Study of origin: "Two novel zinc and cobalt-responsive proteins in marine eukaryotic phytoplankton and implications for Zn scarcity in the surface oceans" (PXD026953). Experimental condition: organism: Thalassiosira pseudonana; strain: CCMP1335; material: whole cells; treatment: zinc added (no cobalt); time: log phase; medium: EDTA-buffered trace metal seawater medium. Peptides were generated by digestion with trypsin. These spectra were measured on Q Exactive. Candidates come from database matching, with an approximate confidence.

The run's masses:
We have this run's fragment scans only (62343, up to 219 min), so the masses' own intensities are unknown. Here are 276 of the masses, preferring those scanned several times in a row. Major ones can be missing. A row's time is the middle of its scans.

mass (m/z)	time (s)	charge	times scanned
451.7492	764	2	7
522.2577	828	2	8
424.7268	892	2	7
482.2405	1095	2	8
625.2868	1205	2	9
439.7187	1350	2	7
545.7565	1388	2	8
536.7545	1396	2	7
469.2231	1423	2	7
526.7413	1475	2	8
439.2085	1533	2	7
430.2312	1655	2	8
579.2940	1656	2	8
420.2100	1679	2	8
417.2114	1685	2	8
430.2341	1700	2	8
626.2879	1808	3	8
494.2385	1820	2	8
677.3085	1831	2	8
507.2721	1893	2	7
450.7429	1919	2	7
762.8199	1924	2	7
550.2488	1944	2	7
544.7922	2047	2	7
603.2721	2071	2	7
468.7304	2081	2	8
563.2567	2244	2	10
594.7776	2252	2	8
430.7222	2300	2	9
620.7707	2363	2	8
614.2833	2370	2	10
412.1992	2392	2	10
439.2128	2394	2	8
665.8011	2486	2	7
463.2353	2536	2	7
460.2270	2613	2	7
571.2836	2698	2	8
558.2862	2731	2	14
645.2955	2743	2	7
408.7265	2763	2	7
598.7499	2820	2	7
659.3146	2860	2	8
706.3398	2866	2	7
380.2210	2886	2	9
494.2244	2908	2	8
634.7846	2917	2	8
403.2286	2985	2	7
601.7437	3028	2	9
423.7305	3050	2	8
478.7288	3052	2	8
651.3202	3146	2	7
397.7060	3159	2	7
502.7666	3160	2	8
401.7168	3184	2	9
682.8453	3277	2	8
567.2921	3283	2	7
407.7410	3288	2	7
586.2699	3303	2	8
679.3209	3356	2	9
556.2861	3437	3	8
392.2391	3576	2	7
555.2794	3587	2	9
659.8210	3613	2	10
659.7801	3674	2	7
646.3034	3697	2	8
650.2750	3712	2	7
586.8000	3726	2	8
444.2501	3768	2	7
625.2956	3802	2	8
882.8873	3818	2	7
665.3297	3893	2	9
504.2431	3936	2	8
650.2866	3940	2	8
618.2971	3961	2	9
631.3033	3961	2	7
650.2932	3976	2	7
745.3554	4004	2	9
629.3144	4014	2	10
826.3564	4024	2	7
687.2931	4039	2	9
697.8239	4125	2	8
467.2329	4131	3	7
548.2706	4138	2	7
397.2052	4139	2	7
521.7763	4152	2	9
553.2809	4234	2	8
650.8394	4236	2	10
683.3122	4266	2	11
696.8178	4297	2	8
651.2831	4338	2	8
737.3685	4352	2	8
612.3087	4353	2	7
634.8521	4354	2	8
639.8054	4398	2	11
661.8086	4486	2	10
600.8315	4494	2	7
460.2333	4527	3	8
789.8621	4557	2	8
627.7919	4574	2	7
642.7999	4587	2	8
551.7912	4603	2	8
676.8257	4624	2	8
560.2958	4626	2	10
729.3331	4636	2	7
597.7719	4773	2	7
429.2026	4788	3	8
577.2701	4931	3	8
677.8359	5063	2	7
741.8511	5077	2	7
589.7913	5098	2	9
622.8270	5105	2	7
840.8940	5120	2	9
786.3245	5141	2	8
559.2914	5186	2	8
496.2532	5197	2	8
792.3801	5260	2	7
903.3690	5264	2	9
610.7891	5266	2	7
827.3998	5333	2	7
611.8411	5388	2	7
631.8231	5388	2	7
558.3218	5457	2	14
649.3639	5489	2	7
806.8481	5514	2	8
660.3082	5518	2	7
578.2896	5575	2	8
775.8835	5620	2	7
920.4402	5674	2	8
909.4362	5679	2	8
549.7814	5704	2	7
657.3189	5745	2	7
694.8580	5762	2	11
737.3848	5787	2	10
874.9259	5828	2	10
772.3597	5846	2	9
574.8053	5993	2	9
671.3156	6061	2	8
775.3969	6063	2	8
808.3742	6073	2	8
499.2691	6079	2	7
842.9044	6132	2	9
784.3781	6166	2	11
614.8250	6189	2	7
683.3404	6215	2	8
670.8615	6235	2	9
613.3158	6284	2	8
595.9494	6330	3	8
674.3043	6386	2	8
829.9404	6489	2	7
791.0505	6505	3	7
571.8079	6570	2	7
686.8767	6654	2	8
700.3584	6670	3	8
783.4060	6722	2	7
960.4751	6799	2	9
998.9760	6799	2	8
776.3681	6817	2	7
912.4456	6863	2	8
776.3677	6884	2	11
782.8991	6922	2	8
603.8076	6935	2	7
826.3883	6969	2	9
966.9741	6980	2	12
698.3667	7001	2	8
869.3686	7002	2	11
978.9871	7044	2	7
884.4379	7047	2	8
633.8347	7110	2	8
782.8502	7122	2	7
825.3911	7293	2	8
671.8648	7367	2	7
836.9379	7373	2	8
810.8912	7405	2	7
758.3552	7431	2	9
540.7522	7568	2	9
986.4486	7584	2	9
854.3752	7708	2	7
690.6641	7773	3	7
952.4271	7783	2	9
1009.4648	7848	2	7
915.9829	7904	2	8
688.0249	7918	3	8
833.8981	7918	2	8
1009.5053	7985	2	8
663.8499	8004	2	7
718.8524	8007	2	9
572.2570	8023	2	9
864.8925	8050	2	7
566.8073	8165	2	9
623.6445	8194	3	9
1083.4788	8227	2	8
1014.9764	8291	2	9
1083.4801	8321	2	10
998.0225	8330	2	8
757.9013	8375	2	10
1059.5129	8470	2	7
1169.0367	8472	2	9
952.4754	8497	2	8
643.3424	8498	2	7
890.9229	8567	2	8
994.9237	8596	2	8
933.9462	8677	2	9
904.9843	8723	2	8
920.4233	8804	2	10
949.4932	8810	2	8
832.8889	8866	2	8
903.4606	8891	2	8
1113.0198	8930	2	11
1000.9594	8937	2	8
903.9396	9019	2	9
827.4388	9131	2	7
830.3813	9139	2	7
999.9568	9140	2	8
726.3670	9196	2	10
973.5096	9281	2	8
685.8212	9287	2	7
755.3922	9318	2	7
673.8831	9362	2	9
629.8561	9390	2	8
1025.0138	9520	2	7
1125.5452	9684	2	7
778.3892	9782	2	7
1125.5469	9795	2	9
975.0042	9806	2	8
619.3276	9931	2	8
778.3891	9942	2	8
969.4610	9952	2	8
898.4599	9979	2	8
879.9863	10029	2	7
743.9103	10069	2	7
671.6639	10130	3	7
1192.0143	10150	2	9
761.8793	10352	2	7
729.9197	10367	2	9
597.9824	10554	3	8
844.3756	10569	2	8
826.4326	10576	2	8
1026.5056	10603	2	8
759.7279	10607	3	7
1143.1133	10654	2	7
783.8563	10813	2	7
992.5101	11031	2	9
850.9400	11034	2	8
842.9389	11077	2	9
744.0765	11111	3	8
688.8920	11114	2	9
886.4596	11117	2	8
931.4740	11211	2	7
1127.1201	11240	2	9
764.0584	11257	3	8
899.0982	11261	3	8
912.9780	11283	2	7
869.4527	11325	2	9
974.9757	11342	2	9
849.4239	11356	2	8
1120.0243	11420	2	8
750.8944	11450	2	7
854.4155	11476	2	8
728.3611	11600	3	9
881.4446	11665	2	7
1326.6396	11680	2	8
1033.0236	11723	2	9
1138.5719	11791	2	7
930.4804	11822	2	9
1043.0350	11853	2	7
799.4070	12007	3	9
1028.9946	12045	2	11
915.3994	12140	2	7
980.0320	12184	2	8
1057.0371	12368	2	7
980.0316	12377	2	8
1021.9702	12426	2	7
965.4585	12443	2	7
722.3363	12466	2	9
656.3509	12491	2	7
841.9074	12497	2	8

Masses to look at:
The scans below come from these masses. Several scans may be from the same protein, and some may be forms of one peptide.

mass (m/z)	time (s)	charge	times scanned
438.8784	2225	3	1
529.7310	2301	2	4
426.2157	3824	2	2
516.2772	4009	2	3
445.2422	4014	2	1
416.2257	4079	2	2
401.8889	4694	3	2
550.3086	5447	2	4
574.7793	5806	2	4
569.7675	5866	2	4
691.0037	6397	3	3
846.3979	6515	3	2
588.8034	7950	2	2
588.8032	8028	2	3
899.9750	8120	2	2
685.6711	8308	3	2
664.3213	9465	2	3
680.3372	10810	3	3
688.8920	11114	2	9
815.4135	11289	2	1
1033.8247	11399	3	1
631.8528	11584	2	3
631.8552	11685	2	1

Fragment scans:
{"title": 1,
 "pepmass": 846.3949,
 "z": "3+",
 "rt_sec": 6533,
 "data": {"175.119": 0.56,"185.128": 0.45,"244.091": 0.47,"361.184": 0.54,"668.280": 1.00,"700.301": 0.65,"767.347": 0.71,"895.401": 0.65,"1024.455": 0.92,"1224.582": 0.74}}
Top hit: LAEEKPEGVENESVEQVC(cam)FADR selected as M+2 - 85%
Protein: CobW C-terminal domain-containing protein (THAPSDRAFT_3054, B8BW41, Thalassiosira pseudonana)
Fragment assignments: 175.119 [y1], 361.184 [y3], 668.280 [y5], 767.347 [y6], 895.401 [y7], 1024.455 [y8], 185.128 [b2], 244.091 [int. EN]

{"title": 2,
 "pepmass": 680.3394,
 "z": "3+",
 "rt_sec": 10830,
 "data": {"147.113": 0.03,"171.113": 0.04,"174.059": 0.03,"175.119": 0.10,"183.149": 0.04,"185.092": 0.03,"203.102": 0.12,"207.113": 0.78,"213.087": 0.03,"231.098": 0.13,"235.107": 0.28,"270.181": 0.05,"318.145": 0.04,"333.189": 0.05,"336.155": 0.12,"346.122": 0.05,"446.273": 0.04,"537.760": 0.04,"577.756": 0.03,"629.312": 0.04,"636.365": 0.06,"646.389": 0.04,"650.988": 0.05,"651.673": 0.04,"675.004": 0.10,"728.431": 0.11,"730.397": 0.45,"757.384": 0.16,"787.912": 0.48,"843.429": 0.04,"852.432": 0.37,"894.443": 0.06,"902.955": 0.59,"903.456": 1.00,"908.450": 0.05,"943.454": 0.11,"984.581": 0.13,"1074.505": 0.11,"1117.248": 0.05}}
Top hit: AYTEDGMMRPIQSLIGTR - 99%
Protein: Uncharacterized protein (THAPSDRAFT_24512, B8CAG8, Thalassiosira pseudonana)
Fragment assignments: 175.119 [y1], 333.189 [y3], 446.273 [y4], 646.389 [y6], 984.581 [y9], 636.365 [y11^2+], 730.397 [y13^2+], 787.912 [y14^2+], 852.432 [y15^2+], 902.955 [y16^2+], 235.107 [b2], 336.155 [b3], 843.429 [y15-H2O^2+], 894.443 [y16-NH3^2+], 318.145 [b3-H2O], 207.113 [a2], 171.113 [int. IG], 203.102 [int. TE-CO], 213.087 [int. TE-H2O], 231.098 [int. TE], 346.122 [int. TED], 903.456 [y16^2+ iso1]

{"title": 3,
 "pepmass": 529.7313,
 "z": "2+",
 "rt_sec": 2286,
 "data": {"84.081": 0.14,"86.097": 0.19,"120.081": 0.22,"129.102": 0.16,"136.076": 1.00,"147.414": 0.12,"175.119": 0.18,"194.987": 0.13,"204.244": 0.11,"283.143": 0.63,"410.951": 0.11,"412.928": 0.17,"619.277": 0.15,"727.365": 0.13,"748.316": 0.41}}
Top hit: YFENSQDR - 90%
Protein: 30S ribosomal protein S21 (THAPSDRAFT_31446, B8BSD7, Thalassiosira pseudonana)
Fragment assignments: 175.119 [y1], 619.277 [y5], 748.316 [y6], 283.143 [a2], 120.081 [immonium F], 136.076 [immonium Y]

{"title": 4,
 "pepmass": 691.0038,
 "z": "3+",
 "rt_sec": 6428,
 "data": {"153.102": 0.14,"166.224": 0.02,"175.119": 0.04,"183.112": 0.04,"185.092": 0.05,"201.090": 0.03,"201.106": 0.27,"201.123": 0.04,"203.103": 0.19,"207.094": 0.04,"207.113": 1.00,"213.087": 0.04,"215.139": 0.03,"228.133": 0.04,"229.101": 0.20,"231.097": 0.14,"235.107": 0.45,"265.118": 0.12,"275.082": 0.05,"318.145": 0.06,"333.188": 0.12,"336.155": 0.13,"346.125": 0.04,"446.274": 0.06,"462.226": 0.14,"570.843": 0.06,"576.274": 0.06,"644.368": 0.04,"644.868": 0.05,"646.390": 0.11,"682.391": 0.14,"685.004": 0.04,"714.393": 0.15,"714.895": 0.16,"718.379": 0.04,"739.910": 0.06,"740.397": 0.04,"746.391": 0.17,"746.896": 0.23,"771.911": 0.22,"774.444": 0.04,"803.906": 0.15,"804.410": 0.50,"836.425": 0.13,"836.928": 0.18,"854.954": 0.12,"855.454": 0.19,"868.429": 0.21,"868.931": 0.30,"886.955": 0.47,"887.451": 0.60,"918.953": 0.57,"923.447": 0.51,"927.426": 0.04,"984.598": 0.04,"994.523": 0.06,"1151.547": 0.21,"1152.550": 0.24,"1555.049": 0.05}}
Relative to scan 2, the neutral mass is about 31.99 Da heavier. The peaks in common include scan 2's b2, b3, y1, y3, y4 and y6. Shifted by that mass, divided by the ion's charge: scan 2's y13^2+ to 746.391, y14^2+ to 803.906, y15^2+ to 868.429, y16^2+ to 918.953.
Top hit: AYTEDGM(ox)M(ox)RPIQSLIGTR - 99%
Protein: Uncharacterized protein (THAPSDRAFT_24512, B8CAG8, Thalassiosira pseudonana)
Fragment assignments: 175.119 [y1], 333.188 [y3], 446.274 [y4], 646.390 [y6], 774.444 [y7], 570.843 [y10^2+], 644.368 [y11^2+], 746.391 [y13^2+], 803.906 [y14^2+], 868.429 [y15^2+], 918.953 [y16^2+], 235.107 [b2], 336.155 [b3], 714.393 [y13-CH4SO^2+], 771.911 [y14-CH4SO^2+], 836.425 [y15-CH4SO^2+], 886.955 [y16-CH4SO^2+], 318.145 [b3-H2O], 207.113 [a2], 685.004 [precursor-H2O^3+], 346.125 [int. TED], 644.868 [y11^2+ iso1], 714.895 [y13-CH4SO^2+ iso1], 746.896 [y13^2+ iso1], 836.928 [y15-CH4SO^2+ iso1], 868.931 [y15^2+ iso1], 887.451 [y16-CH4SO^2+ iso1]

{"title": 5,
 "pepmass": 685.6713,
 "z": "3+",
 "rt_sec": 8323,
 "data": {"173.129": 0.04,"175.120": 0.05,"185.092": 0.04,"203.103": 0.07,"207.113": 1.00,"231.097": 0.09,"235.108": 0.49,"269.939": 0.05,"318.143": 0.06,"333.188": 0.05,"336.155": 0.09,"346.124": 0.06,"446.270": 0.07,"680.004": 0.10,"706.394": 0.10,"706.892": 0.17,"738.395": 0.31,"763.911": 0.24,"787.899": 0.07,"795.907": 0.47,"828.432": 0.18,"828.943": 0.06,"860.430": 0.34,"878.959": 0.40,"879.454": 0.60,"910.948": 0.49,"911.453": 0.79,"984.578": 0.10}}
Against scan 4, this peptide measures about 16.00 Da lighter. The peaks in common include scan 4's b2, b3, y1, y3 and y4. Shifted by that mass, divided by the ion's charge: that scan's y13^2+ to 738.395, y14^2+ to 795.907, y15^2+ to 860.430, y16^2+ to 910.948.
Top hit: AYTEDGM(ox)MRPIQSLIGTR - 50% or AYTEDGMM(ox)RPIQSLIGTR - 40%
Same sequence; the site is what is uncertain.
Protein: Uncharacterized protein (THAPSDRAFT_24512, B8CAG8, Thalassiosira pseudonana)
Fragment assignments, assuming the first: 175.120 [y1], 333.188 [y3], 446.270 [y4], 984.578 [y9], 738.395 [y13^2+], 795.907 [y14^2+], 860.430 [y15^2+], 910.948 [y16^2+], 235.108 [b2], 336.155 [b3], 706.394 [y13-CH4SO^2+], 763.911 [y14-CH4SO^2+], 828.432 [y15-CH4SO^2+], 878.959 [y16-CH4SO^2+], 318.143 [b3-H2O], 207.113 [a2], 203.103 [int. TE-CO], 231.097 [int. TE], 346.124 [int. TED], 706.892 [y13-CH4SO^2+ iso1], 879.454 [y16-CH4SO^2+ iso1], 911.453 [y16^2+ iso1]

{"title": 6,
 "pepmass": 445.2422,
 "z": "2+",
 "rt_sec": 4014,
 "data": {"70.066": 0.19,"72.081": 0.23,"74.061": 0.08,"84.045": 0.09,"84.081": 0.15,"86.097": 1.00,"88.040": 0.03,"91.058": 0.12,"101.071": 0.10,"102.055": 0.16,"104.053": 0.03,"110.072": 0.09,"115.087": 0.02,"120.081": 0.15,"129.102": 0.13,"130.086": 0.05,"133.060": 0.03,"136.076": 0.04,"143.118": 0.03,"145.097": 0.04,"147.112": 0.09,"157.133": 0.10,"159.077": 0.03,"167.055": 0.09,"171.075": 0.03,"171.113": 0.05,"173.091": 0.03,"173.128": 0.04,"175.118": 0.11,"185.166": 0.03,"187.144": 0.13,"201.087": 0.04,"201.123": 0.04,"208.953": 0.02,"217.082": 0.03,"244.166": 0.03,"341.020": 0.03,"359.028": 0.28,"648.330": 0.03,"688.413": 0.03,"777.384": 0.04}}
Top hit: no peptide assigned

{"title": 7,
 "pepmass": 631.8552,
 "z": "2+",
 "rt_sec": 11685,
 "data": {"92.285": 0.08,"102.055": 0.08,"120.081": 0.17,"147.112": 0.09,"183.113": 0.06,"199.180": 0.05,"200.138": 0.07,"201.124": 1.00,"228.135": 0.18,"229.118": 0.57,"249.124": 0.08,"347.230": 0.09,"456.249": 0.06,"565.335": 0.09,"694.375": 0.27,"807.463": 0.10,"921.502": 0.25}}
Top hit: DLLNIEAFSLK - 99%
Protein: CobW C-terminal domain-containing protein (THAPSDRAFT_3054, B8BW41, Thalassiosira pseudonana)
Fragment assignments: 147.112 [y1], 347.230 [y3], 565.335 [y5], 694.375 [y6], 807.463 [y7], 921.502 [y8], 229.118 [b2], 456.249 [b4], 201.124 [a2], 200.138 [int. LN-CO], 228.135 [int. LN], 102.055 [immonium E], 120.081 [immonium F]

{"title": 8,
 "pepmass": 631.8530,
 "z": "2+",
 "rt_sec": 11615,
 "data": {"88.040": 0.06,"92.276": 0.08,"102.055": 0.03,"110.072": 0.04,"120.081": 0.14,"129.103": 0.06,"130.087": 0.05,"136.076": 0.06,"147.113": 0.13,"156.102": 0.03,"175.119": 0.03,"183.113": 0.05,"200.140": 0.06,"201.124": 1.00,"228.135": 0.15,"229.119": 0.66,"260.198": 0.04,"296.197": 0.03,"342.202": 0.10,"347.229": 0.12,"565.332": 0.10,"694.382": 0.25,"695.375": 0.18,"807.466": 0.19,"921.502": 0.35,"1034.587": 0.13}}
Same precursor as scan 7. Shared peaks include scan 7's b2, y1, y3, y5, y6, y7 and y8.
Top hit: DLLNIEAFSLK - 99%
Protein: CobW C-terminal domain-containing protein (THAPSDRAFT_3054, B8BW41, Thalassiosira pseudonana)
Fragment assignments: 147.113 [y1], 260.198 [y2], 347.229 [y3], 565.332 [y5], 694.382 [y6], 807.466 [y7], 921.502 [y8], 1034.587 [y9], 229.119 [b2], 342.202 [b3], 129.103 [y1-H2O], 130.087 [y1-NH3], 88.040 [a1], 201.124 [a2], 200.140 [int. LN-CO], 228.135 [int. LN], 102.055 [immonium E], 120.081 [immonium F]

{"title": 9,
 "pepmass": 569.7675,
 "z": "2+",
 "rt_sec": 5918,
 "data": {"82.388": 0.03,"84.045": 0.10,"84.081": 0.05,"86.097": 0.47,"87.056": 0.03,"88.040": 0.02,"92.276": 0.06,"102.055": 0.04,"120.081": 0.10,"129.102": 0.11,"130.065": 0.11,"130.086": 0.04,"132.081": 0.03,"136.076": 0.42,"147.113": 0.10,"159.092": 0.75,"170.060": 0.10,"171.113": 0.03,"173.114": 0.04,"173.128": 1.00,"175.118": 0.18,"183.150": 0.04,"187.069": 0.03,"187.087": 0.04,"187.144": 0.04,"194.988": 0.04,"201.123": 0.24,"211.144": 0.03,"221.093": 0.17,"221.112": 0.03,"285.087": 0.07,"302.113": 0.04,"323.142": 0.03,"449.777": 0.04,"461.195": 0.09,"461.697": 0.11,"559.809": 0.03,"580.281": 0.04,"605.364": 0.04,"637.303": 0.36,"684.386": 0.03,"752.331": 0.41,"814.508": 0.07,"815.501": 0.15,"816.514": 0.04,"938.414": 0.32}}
Top hit: SLWDGGNAYR - 99%
Protein: CobW C-terminal domain-containing protein (THAPSDRAFT_3054, B8BW41, Thalassiosira pseudonana)
Fragment assignments: 175.118 [y1], 580.281 [y5], 637.303 [y6], 752.331 [y7], 938.414 [y8], 201.123 [b2], 461.195 [y8-NH3^2+], 173.128 [a2], 302.113 [int. WD], 86.097 [immonium L/I], 87.056 [immonium N], 88.040 [immonium D], 136.076 [immonium Y], 159.092 [immonium W]

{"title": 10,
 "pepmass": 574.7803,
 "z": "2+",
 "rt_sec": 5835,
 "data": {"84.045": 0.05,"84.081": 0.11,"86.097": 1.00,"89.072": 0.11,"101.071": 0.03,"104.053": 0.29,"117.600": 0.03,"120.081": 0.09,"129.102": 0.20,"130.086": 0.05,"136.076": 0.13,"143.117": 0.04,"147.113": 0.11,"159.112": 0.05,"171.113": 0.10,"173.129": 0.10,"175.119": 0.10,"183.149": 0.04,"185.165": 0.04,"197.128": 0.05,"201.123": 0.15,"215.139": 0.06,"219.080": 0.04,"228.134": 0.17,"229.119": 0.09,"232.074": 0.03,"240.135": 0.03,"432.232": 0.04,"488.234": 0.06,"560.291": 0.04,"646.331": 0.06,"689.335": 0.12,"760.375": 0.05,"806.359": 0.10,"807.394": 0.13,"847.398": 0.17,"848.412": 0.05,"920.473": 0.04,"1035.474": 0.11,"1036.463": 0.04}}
Top hit: LGMSAEQAWR - 99%
Protein: Nitrate/nitrite transporter (NRT2, B5YNF5, Thalassiosira pseudonana)
Fragment assignments: 175.119 [y1], 432.232 [y3], 560.291 [y4], 689.335 [y5], 760.375 [y6], 847.398 [y7], 1035.474 [y9], 171.113 [b2], 143.117 [a2], 219.080 [int. MS], 84.045 [immonium E-H2O], 86.097 [immonium L/I], 101.071 [immonium Q], 104.053 [immonium M]

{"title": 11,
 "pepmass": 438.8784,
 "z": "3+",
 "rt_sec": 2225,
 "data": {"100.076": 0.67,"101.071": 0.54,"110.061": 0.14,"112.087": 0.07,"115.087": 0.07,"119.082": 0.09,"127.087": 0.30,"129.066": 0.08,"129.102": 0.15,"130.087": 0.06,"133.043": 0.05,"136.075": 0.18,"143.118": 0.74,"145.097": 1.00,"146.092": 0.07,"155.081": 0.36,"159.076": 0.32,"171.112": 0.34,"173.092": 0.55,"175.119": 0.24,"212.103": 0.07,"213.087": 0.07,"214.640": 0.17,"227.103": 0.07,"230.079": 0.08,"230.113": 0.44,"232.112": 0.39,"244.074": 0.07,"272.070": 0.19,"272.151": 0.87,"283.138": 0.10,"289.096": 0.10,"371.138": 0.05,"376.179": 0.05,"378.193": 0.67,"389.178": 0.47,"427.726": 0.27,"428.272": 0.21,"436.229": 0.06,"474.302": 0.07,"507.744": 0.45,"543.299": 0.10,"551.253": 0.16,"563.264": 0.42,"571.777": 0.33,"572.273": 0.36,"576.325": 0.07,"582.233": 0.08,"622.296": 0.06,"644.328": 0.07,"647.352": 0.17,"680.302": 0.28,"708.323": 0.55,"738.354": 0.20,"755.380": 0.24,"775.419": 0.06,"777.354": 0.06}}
Top hit: none found

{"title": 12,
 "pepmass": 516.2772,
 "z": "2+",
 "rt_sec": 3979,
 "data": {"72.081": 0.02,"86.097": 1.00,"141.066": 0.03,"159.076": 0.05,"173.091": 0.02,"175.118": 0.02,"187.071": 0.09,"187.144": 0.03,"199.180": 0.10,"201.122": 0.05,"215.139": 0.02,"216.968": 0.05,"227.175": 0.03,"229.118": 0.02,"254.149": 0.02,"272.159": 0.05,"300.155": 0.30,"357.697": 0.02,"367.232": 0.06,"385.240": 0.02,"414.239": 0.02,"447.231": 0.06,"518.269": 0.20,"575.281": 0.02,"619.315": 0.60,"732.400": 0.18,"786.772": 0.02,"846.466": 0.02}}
Top hit: ADLLTANTGR - 99%
Protein: Uncharacterized protein (THAPSDRAFT_24512, B8CAG8, Thalassiosira pseudonana)
Fragment assignments: 175.118 [y1], 447.231 [y4], 518.269 [y5], 619.315 [y6], 732.400 [y7], 187.071 [b2], 300.155 [b3], 357.697 [y7-H2O^2+], 414.239 [y8-H2O^2+], 159.076 [a2], 272.159 [a3], 173.091 [int. TA], 187.144 [int. LT-CO], 199.180 [int. LL-CO], 201.122 [int. DL-CO], 215.139 [int. LT], 227.175 [int. LL], 229.118 [int. DL], 86.097 [immonium L/I]

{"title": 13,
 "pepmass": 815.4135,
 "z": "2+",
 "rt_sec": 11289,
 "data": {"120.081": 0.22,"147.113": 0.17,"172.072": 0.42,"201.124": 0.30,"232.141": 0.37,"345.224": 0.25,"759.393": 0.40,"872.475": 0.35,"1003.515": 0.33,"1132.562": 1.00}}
Top hit: GNVNLEMLNNWIGR - 99%
Protein: CobW C-terminal domain-containing protein (THAPSDRAFT_3054, B8BW41, Thalassiosira pseudonana)
Fragment assignments: 232.141 [y2], 345.224 [y3], 759.393 [y6], 872.475 [y7], 1003.515 [y8], 1132.562 [y9], 172.072 [b2]

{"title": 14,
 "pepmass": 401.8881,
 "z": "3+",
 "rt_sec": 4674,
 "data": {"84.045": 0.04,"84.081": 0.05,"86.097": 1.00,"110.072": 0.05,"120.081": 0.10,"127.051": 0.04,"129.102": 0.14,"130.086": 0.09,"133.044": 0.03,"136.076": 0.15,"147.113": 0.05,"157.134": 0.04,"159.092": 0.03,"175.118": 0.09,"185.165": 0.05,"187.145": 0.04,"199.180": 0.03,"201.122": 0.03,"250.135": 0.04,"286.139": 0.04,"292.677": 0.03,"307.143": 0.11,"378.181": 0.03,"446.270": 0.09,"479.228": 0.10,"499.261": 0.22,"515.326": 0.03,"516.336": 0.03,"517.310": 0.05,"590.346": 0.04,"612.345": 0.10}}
Top hit: IRNDLLTAC(cam)K - 99%
Protein: Peroxisomal membrane protein (THAPSDRAFT_35180, B8C443, Thalassiosira pseudonana)
Fragment assignments: 147.113 [y1], 307.143 [y2], 378.181 [y3], 479.228 [y4], 499.261 [b4], 250.135 [b4^2+], 612.345 [b5], 129.102 [y1-H2O], 130.086 [y1-NH3], 84.081 [immonium K-NH3], 86.097 [immonium L/I], 133.044 [immonium C(cam)]

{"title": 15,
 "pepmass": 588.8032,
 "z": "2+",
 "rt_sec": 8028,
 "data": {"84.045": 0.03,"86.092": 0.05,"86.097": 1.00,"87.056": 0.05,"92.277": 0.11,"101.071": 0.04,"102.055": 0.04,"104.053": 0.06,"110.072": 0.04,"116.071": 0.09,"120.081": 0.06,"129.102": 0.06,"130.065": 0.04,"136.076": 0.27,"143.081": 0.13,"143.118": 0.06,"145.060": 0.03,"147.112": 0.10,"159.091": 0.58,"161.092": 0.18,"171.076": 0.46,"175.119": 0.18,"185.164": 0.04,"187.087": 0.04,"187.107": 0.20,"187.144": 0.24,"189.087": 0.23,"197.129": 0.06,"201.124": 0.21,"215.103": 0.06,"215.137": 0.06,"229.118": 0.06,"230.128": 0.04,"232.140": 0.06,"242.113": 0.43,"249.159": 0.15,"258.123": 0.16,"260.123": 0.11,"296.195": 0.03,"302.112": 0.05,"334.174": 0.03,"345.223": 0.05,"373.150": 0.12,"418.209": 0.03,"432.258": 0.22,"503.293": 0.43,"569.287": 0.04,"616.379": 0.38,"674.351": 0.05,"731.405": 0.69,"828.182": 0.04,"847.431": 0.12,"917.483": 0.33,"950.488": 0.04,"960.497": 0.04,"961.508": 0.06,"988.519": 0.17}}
Top hit: STAWDIASIGR - 99%
Protein: Uncharacterized protein (THAPSDRAFT_24512, B8CAG8, Thalassiosira pseudonana)
Fragment assignments: 175.119 [y1], 232.140 [y2], 345.223 [y3], 432.258 [y4], 503.293 [y5], 616.379 [y6], 731.405 [y7], 917.483 [y8], 988.519 [y9], 189.087 [b2], 260.123 [b3], 171.076 [b2-H2O], 242.113 [b3-H2O], 161.092 [a2], 201.124 [int. SI], 229.118 [int. DI], 230.128 [int. AW-CO], 258.123 [int. AW], 302.112 [int. WD], 373.150 [int. AWD], 86.097 [immonium L/I], 159.091 [immonium W]

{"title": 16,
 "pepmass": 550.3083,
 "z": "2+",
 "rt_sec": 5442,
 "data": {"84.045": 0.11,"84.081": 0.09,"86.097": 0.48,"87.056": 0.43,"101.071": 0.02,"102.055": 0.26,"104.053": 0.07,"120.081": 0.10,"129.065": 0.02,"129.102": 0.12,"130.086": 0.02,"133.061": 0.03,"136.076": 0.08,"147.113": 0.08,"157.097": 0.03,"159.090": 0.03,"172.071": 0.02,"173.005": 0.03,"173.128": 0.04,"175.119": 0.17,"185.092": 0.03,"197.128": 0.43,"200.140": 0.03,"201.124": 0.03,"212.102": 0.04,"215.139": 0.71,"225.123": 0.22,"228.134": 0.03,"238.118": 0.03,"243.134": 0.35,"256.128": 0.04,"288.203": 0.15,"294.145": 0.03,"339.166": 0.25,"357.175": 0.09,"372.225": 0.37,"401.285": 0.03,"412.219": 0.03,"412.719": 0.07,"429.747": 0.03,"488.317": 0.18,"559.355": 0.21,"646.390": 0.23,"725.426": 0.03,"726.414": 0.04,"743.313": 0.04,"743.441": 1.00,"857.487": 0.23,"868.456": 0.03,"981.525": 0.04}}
Top hit: ELNPSASIIR - 99%
Protein: CobW C-terminal domain-containing protein (THAPSDRAFT_3054, B8BW41, Thalassiosira pseudonana)
Fragment assignments: 175.119 [y1], 288.203 [y2], 401.285 [y3], 488.317 [y4], 559.355 [y5], 646.390 [y6], 743.441 [y7], 372.225 [y7^2+], 857.487 [y8], 243.134 [b2], 357.175 [b3], 725.426 [y7-H2O], 726.414 [y7-NH3], 225.123 [b2-H2O], 339.166 [b3-H2O], 102.055 [a1], 215.139 [a2], 157.097 [int. PS-CO], 173.128 [int. SI-CO], 185.092 [int. PS], 200.140 [int. LN-CO], 201.124 [int. SI], 212.102 [int. NP], 228.134 [int. LN], 238.118 [int. PSA-H2O], 256.128 [int. PSA], 412.219 [int. LNPS], 84.045 [immonium E-H2O], 86.097 [immonium L/I], 87.056 [immonium N]

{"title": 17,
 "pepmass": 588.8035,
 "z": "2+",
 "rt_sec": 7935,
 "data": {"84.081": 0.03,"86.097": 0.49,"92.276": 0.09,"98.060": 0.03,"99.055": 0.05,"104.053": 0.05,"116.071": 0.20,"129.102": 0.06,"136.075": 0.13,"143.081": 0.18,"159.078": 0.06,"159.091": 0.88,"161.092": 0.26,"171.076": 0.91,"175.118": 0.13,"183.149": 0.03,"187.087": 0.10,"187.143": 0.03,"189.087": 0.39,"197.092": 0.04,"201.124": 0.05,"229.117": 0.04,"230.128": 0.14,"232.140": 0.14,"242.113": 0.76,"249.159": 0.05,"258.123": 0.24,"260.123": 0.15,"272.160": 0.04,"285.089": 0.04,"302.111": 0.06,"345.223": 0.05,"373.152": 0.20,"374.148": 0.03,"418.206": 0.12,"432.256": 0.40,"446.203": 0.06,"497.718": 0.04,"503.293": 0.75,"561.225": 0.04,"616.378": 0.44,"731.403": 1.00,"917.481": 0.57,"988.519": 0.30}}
Same precursor as scan 15, but 2 min earlier. Recurring here: that scan's y2, y3, y4, y5, y6, y7, y8 and y9.
Top hit: STAWDIASIGR - 99%
Protein: Uncharacterized protein (THAPSDRAFT_24512, B8CAG8, Thalassiosira pseudonana)
Fragment assignments: 175.118 [y1], 232.140 [y2], 345.223 [y3], 432.256 [y4], 503.293 [y5], 616.378 [y6], 731.403 [y7], 917.481 [y8], 988.519 [y9], 189.087 [b2], 260.123 [b3], 446.203 [b4], 561.225 [b5], 171.076 [b2-H2O], 242.113 [b3-H2O], 161.092 [a2], 418.206 [a4], 201.124 [int. SI], 229.117 [int. DI], 230.128 [int. AW-CO], 258.123 [int. AW], 272.160 [int. IAS], 302.111 [int. WD], 373.152 [int. AWD], 86.097 [immonium L/I], 159.091 [immonium W]

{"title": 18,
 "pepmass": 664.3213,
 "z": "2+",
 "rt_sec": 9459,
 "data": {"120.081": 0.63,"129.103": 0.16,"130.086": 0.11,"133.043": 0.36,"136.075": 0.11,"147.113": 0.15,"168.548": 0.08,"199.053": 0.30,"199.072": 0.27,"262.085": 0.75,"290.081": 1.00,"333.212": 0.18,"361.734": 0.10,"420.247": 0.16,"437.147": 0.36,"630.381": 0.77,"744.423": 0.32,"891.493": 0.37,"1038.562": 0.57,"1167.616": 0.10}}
Top hit: C(cam)EFFNPLSSVK - 99%
Protein: Cysteine synthase (CYS3, B8BQD6, Thalassiosira pseudonana)
Fragment assignments: 147.113 [y1], 333.212 [y3], 420.247 [y4], 630.381 [y6], 744.423 [y7], 891.493 [y8], 1038.562 [y9], 1167.616 [y10], 290.081 [b2], 437.147 [b3], 129.103 [y1-H2O], 130.086 [y1-NH3], 133.043 [a1], 262.085 [a2], 120.081 [immonium F]

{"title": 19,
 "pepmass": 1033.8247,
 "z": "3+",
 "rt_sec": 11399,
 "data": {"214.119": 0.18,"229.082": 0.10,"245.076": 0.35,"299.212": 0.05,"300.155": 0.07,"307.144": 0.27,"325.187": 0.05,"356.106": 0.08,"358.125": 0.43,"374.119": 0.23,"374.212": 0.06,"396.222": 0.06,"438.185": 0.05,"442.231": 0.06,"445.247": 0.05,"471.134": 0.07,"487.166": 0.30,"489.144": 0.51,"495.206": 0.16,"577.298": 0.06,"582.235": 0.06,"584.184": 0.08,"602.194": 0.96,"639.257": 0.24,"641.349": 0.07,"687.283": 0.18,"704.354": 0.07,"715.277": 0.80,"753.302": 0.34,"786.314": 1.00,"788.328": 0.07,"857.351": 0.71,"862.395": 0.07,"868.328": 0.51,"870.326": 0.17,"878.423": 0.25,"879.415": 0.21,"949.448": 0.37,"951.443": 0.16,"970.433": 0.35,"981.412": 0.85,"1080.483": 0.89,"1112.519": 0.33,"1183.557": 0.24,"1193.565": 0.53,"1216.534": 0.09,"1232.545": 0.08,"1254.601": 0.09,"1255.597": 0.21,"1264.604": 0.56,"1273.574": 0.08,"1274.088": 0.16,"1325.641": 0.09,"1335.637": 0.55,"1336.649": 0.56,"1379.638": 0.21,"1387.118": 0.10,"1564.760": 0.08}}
Top hit: AAAIDINNTGPGDFPLNAAAAYASSQMAAQR with a sodium ion in place of a proton (+21.982 Da); the site is not settled - 40%
Protein: Uncharacterized protein (THAPSDRAFT_24512, B8CAG8, Thalassiosira pseudonana), if the peptide is right
Fragment assignments: 374.212 [y3], 445.247 [y4], 704.354 [y6], 878.423 [y8], 949.448 [y9], 1112.519 [y10], 1183.557 [y11], 1254.601 [y12], 1325.641 [y13], 1387.118 [y27^2+], 214.119 [b3], 577.298 [b6], 1232.545 [b13], 1379.638 [b14]

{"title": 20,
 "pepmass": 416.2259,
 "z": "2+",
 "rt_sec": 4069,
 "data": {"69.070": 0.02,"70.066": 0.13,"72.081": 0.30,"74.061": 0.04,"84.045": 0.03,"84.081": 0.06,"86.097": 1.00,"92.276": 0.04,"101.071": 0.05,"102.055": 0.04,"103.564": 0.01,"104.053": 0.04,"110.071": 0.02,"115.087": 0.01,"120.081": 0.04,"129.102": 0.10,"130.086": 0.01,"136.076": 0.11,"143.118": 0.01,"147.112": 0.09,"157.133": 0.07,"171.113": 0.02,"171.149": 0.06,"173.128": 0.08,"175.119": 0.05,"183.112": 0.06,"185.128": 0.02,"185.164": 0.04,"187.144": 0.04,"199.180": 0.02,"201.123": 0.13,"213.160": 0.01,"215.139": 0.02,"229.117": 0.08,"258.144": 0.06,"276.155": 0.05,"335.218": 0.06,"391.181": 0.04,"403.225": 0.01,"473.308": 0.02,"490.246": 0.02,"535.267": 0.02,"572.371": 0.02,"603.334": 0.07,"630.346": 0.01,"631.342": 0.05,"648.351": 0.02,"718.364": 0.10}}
Top hit: IDLVDEK - 95%
Protein: CobW C-terminal domain-containing protein (THAPSDRAFT_3054, B8BW41, Thalassiosira pseudonana)
Fragment assignments: 147.112 [y1], 276.155 [y2], 391.181 [y3], 490.246 [y4], 603.334 [y5], 718.364 [y6], 229.117 [b2], 129.102 [y1-H2O], 130.086 [y1-NH3], 258.144 [y2-H2O], 201.123 [a2], 185.164 [int. LV-CO], 213.160 [int. LV], 72.081 [immonium V], 84.045 [immonium E-H2O], 84.081 [immonium K-NH3], 86.097 [immonium L/I], 102.055 [immonium E]

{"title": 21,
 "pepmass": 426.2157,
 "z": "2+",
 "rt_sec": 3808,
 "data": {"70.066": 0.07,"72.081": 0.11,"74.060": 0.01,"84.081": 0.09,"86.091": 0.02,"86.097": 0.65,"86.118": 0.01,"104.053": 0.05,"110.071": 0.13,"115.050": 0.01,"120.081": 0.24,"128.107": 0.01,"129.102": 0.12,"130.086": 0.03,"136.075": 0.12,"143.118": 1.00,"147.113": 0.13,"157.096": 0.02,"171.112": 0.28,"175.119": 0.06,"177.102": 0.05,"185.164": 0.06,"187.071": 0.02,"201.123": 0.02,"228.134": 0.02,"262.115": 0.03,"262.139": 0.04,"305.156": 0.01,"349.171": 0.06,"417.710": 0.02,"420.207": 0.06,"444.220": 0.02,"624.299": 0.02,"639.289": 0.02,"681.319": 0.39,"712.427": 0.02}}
Top hit: GLGGFASDK - 99%
Protein: a variant or close relative of Nitrate/nitrite transporter (NRT2, B5YNF5, Thalassiosira pseudonana)
Fragment assignments: 147.113 [y1], 262.139 [y2], 349.171 [y3], 420.207 [y4], 624.299 [y6], 681.319 [y7], 171.112 [b2], 228.134 [b3], 129.102 [y1-H2O], 130.086 [y1-NH3], 143.118 [a2], 115.050 [int. GG], 84.081 [immonium K-NH3], 86.097 [immonium L/I], 120.081 [immonium F]

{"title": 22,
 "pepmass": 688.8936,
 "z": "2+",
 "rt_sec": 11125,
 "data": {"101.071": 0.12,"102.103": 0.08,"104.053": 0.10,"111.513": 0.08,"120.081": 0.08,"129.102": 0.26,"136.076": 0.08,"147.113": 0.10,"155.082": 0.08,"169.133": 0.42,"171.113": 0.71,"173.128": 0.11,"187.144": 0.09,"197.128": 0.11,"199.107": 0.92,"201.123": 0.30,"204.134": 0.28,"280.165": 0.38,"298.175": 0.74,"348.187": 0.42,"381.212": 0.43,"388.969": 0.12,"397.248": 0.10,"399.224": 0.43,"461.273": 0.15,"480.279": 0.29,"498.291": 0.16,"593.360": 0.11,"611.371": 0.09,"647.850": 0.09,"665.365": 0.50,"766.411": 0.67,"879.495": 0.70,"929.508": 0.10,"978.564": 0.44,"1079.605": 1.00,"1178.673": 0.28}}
Top hit: TPVTVLTGFLGSGK - 99%
Protein: CobW C-terminal domain-containing protein (THAPSDRAFT_3054, B8BW41, Thalassiosira pseudonana)
Fragment assignments: 147.113 [y1], 204.134 [y2], 348.187 [y4], 461.273 [y5], 665.365 [y7], 766.411 [y8], 879.495 [y9], 978.564 [y10], 1079.605 [y11], 1178.673 [y12], 199.107 [b2], 298.175 [b3], 399.224 [b4], 498.291 [b5], 611.371 [b6], 129.102 [y1-H2O], 280.165 [b3-H2O], 381.212 [b4-H2O], 480.279 [b5-H2O], 593.360 [b6-H2O], 171.113 [a2], 169.133 [int. PV-CO], 173.128 [int. VT-CO], 197.128 [int. PV], 201.123 [int. VT], 120.081 [immonium F]

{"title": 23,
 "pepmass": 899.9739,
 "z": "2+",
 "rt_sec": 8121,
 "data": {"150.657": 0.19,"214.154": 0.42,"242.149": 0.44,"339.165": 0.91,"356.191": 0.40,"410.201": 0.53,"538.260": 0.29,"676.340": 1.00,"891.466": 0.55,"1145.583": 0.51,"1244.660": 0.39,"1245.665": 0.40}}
Top hit: QLNAQVELLNGPNNFK - 90%
Protein: Uncharacterized protein (THAPSDRAFT_24512, B8CAG8, Thalassiosira pseudonana)
Fragment assignments: 676.340 [y6], 1145.583 [y10], 1244.660 [y11], 242.149 [b2], 356.191 [b3], 339.165 [b3-NH3], 410.201 [b4-NH3], 538.260 [b5-NH3], 214.154 [a2], 891.466 [precursor-NH3^2+], 1245.665 [y11 iso1]

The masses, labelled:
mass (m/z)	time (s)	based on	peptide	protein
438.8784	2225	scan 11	unlabelled	-
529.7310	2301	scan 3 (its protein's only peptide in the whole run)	YFENSQDR	30S ribosomal protein S21 (B8BSD7) (rests on one peptide)
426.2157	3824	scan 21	GLGGFASDK	a variant or close relative of NRT2
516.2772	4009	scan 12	ADLLTANTGR	Uncharacterized protein (B8CAG8)
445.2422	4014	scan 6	unlabelled	-
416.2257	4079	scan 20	IDLVDEK	CobW C-terminal domain-containing protein (B8BW41)
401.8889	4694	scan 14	IRNDLLTAC(cam)K	Peroxisomal membrane protein (B8C443)
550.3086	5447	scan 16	ELNPSASIIR	CobW C-terminal domain-containing protein (B8BW41)
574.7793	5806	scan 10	LGMSAEQAWR	NRT2
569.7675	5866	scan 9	SLWDGGNAYR	CobW C-terminal domain-containing protein (B8BW41)
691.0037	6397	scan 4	AYTEDGM(ox)M(ox)RPIQSLIGTR	Uncharacterized protein (B8CAG8)
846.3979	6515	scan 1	LAEEKPEGVENESVEQVC(cam)FADR selected as M+2	CobW C-terminal domain-containing protein (B8BW41)
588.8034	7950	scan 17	STAWDIASIGR	Uncharacterized protein (B8CAG8)
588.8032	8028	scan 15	STAWDIASIGR	Uncharacterized protein (B8CAG8)
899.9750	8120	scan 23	QLNAQVELLNGPNNFK	Uncharacterized protein (B8CAG8)
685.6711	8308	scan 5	AYTEDGM(ox)MRPIQSLIGTR (site uncertain)	Uncharacterized protein (B8CAG8)
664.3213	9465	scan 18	C(cam)EFFNPLSSVK	CYS3
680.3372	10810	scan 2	AYTEDGMMRPIQSLIGTR	Uncharacterized protein (B8CAG8)
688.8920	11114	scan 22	TPVTVLTGFLGSGK	CobW C-terminal domain-containing protein (B8BW41)
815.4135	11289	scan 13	GNVNLEMLNNWIGR	CobW C-terminal domain-containing protein (B8BW41)
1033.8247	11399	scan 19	AAAIDINNTGPGDFPLNAAAAYASSQMAAQR, carrying a sodium ion in place of a proton (+21.982 Da) at an undetermined site (only a guess)	Uncharacterized protein (B8CAG8), if the peptide is right
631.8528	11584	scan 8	DLLNIEAFSLK	CobW C-terminal domain-containing protein (B8BW41)
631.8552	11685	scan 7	DLLNIEAFSLK	CobW C-terminal domain-containing protein (B8BW41)

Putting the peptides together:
- Scans 1, 7, 8, 9, 13, 16, 20 and 22: 7 peptides of CobW C-terminal domain-containing protein (THAPSDRAFT_3054, B8BW41, Thalassiosira pseudonana). These scans cover residues 5-18, 138-159, 165-171, 182-191, 201-211, 242-255 and 357-366 of its 391 residues.
- Scans 2, 4, 5, 12, 15, 17 and 23: 4 peptides of Uncharacterized protein (THAPSDRAFT_24512, B8CAG8, Thalassiosira pseudonana). These scans cover residues 35-45, 97-114, 148-157 and 186-201 of its 248 residues. Scan 19 may belong here too.
- Scans 10 and 21: 2 peptides of Nitrate/nitrite transporter (NRT2, B5YNF5, Thalassiosira pseudonana) or of its close relatives.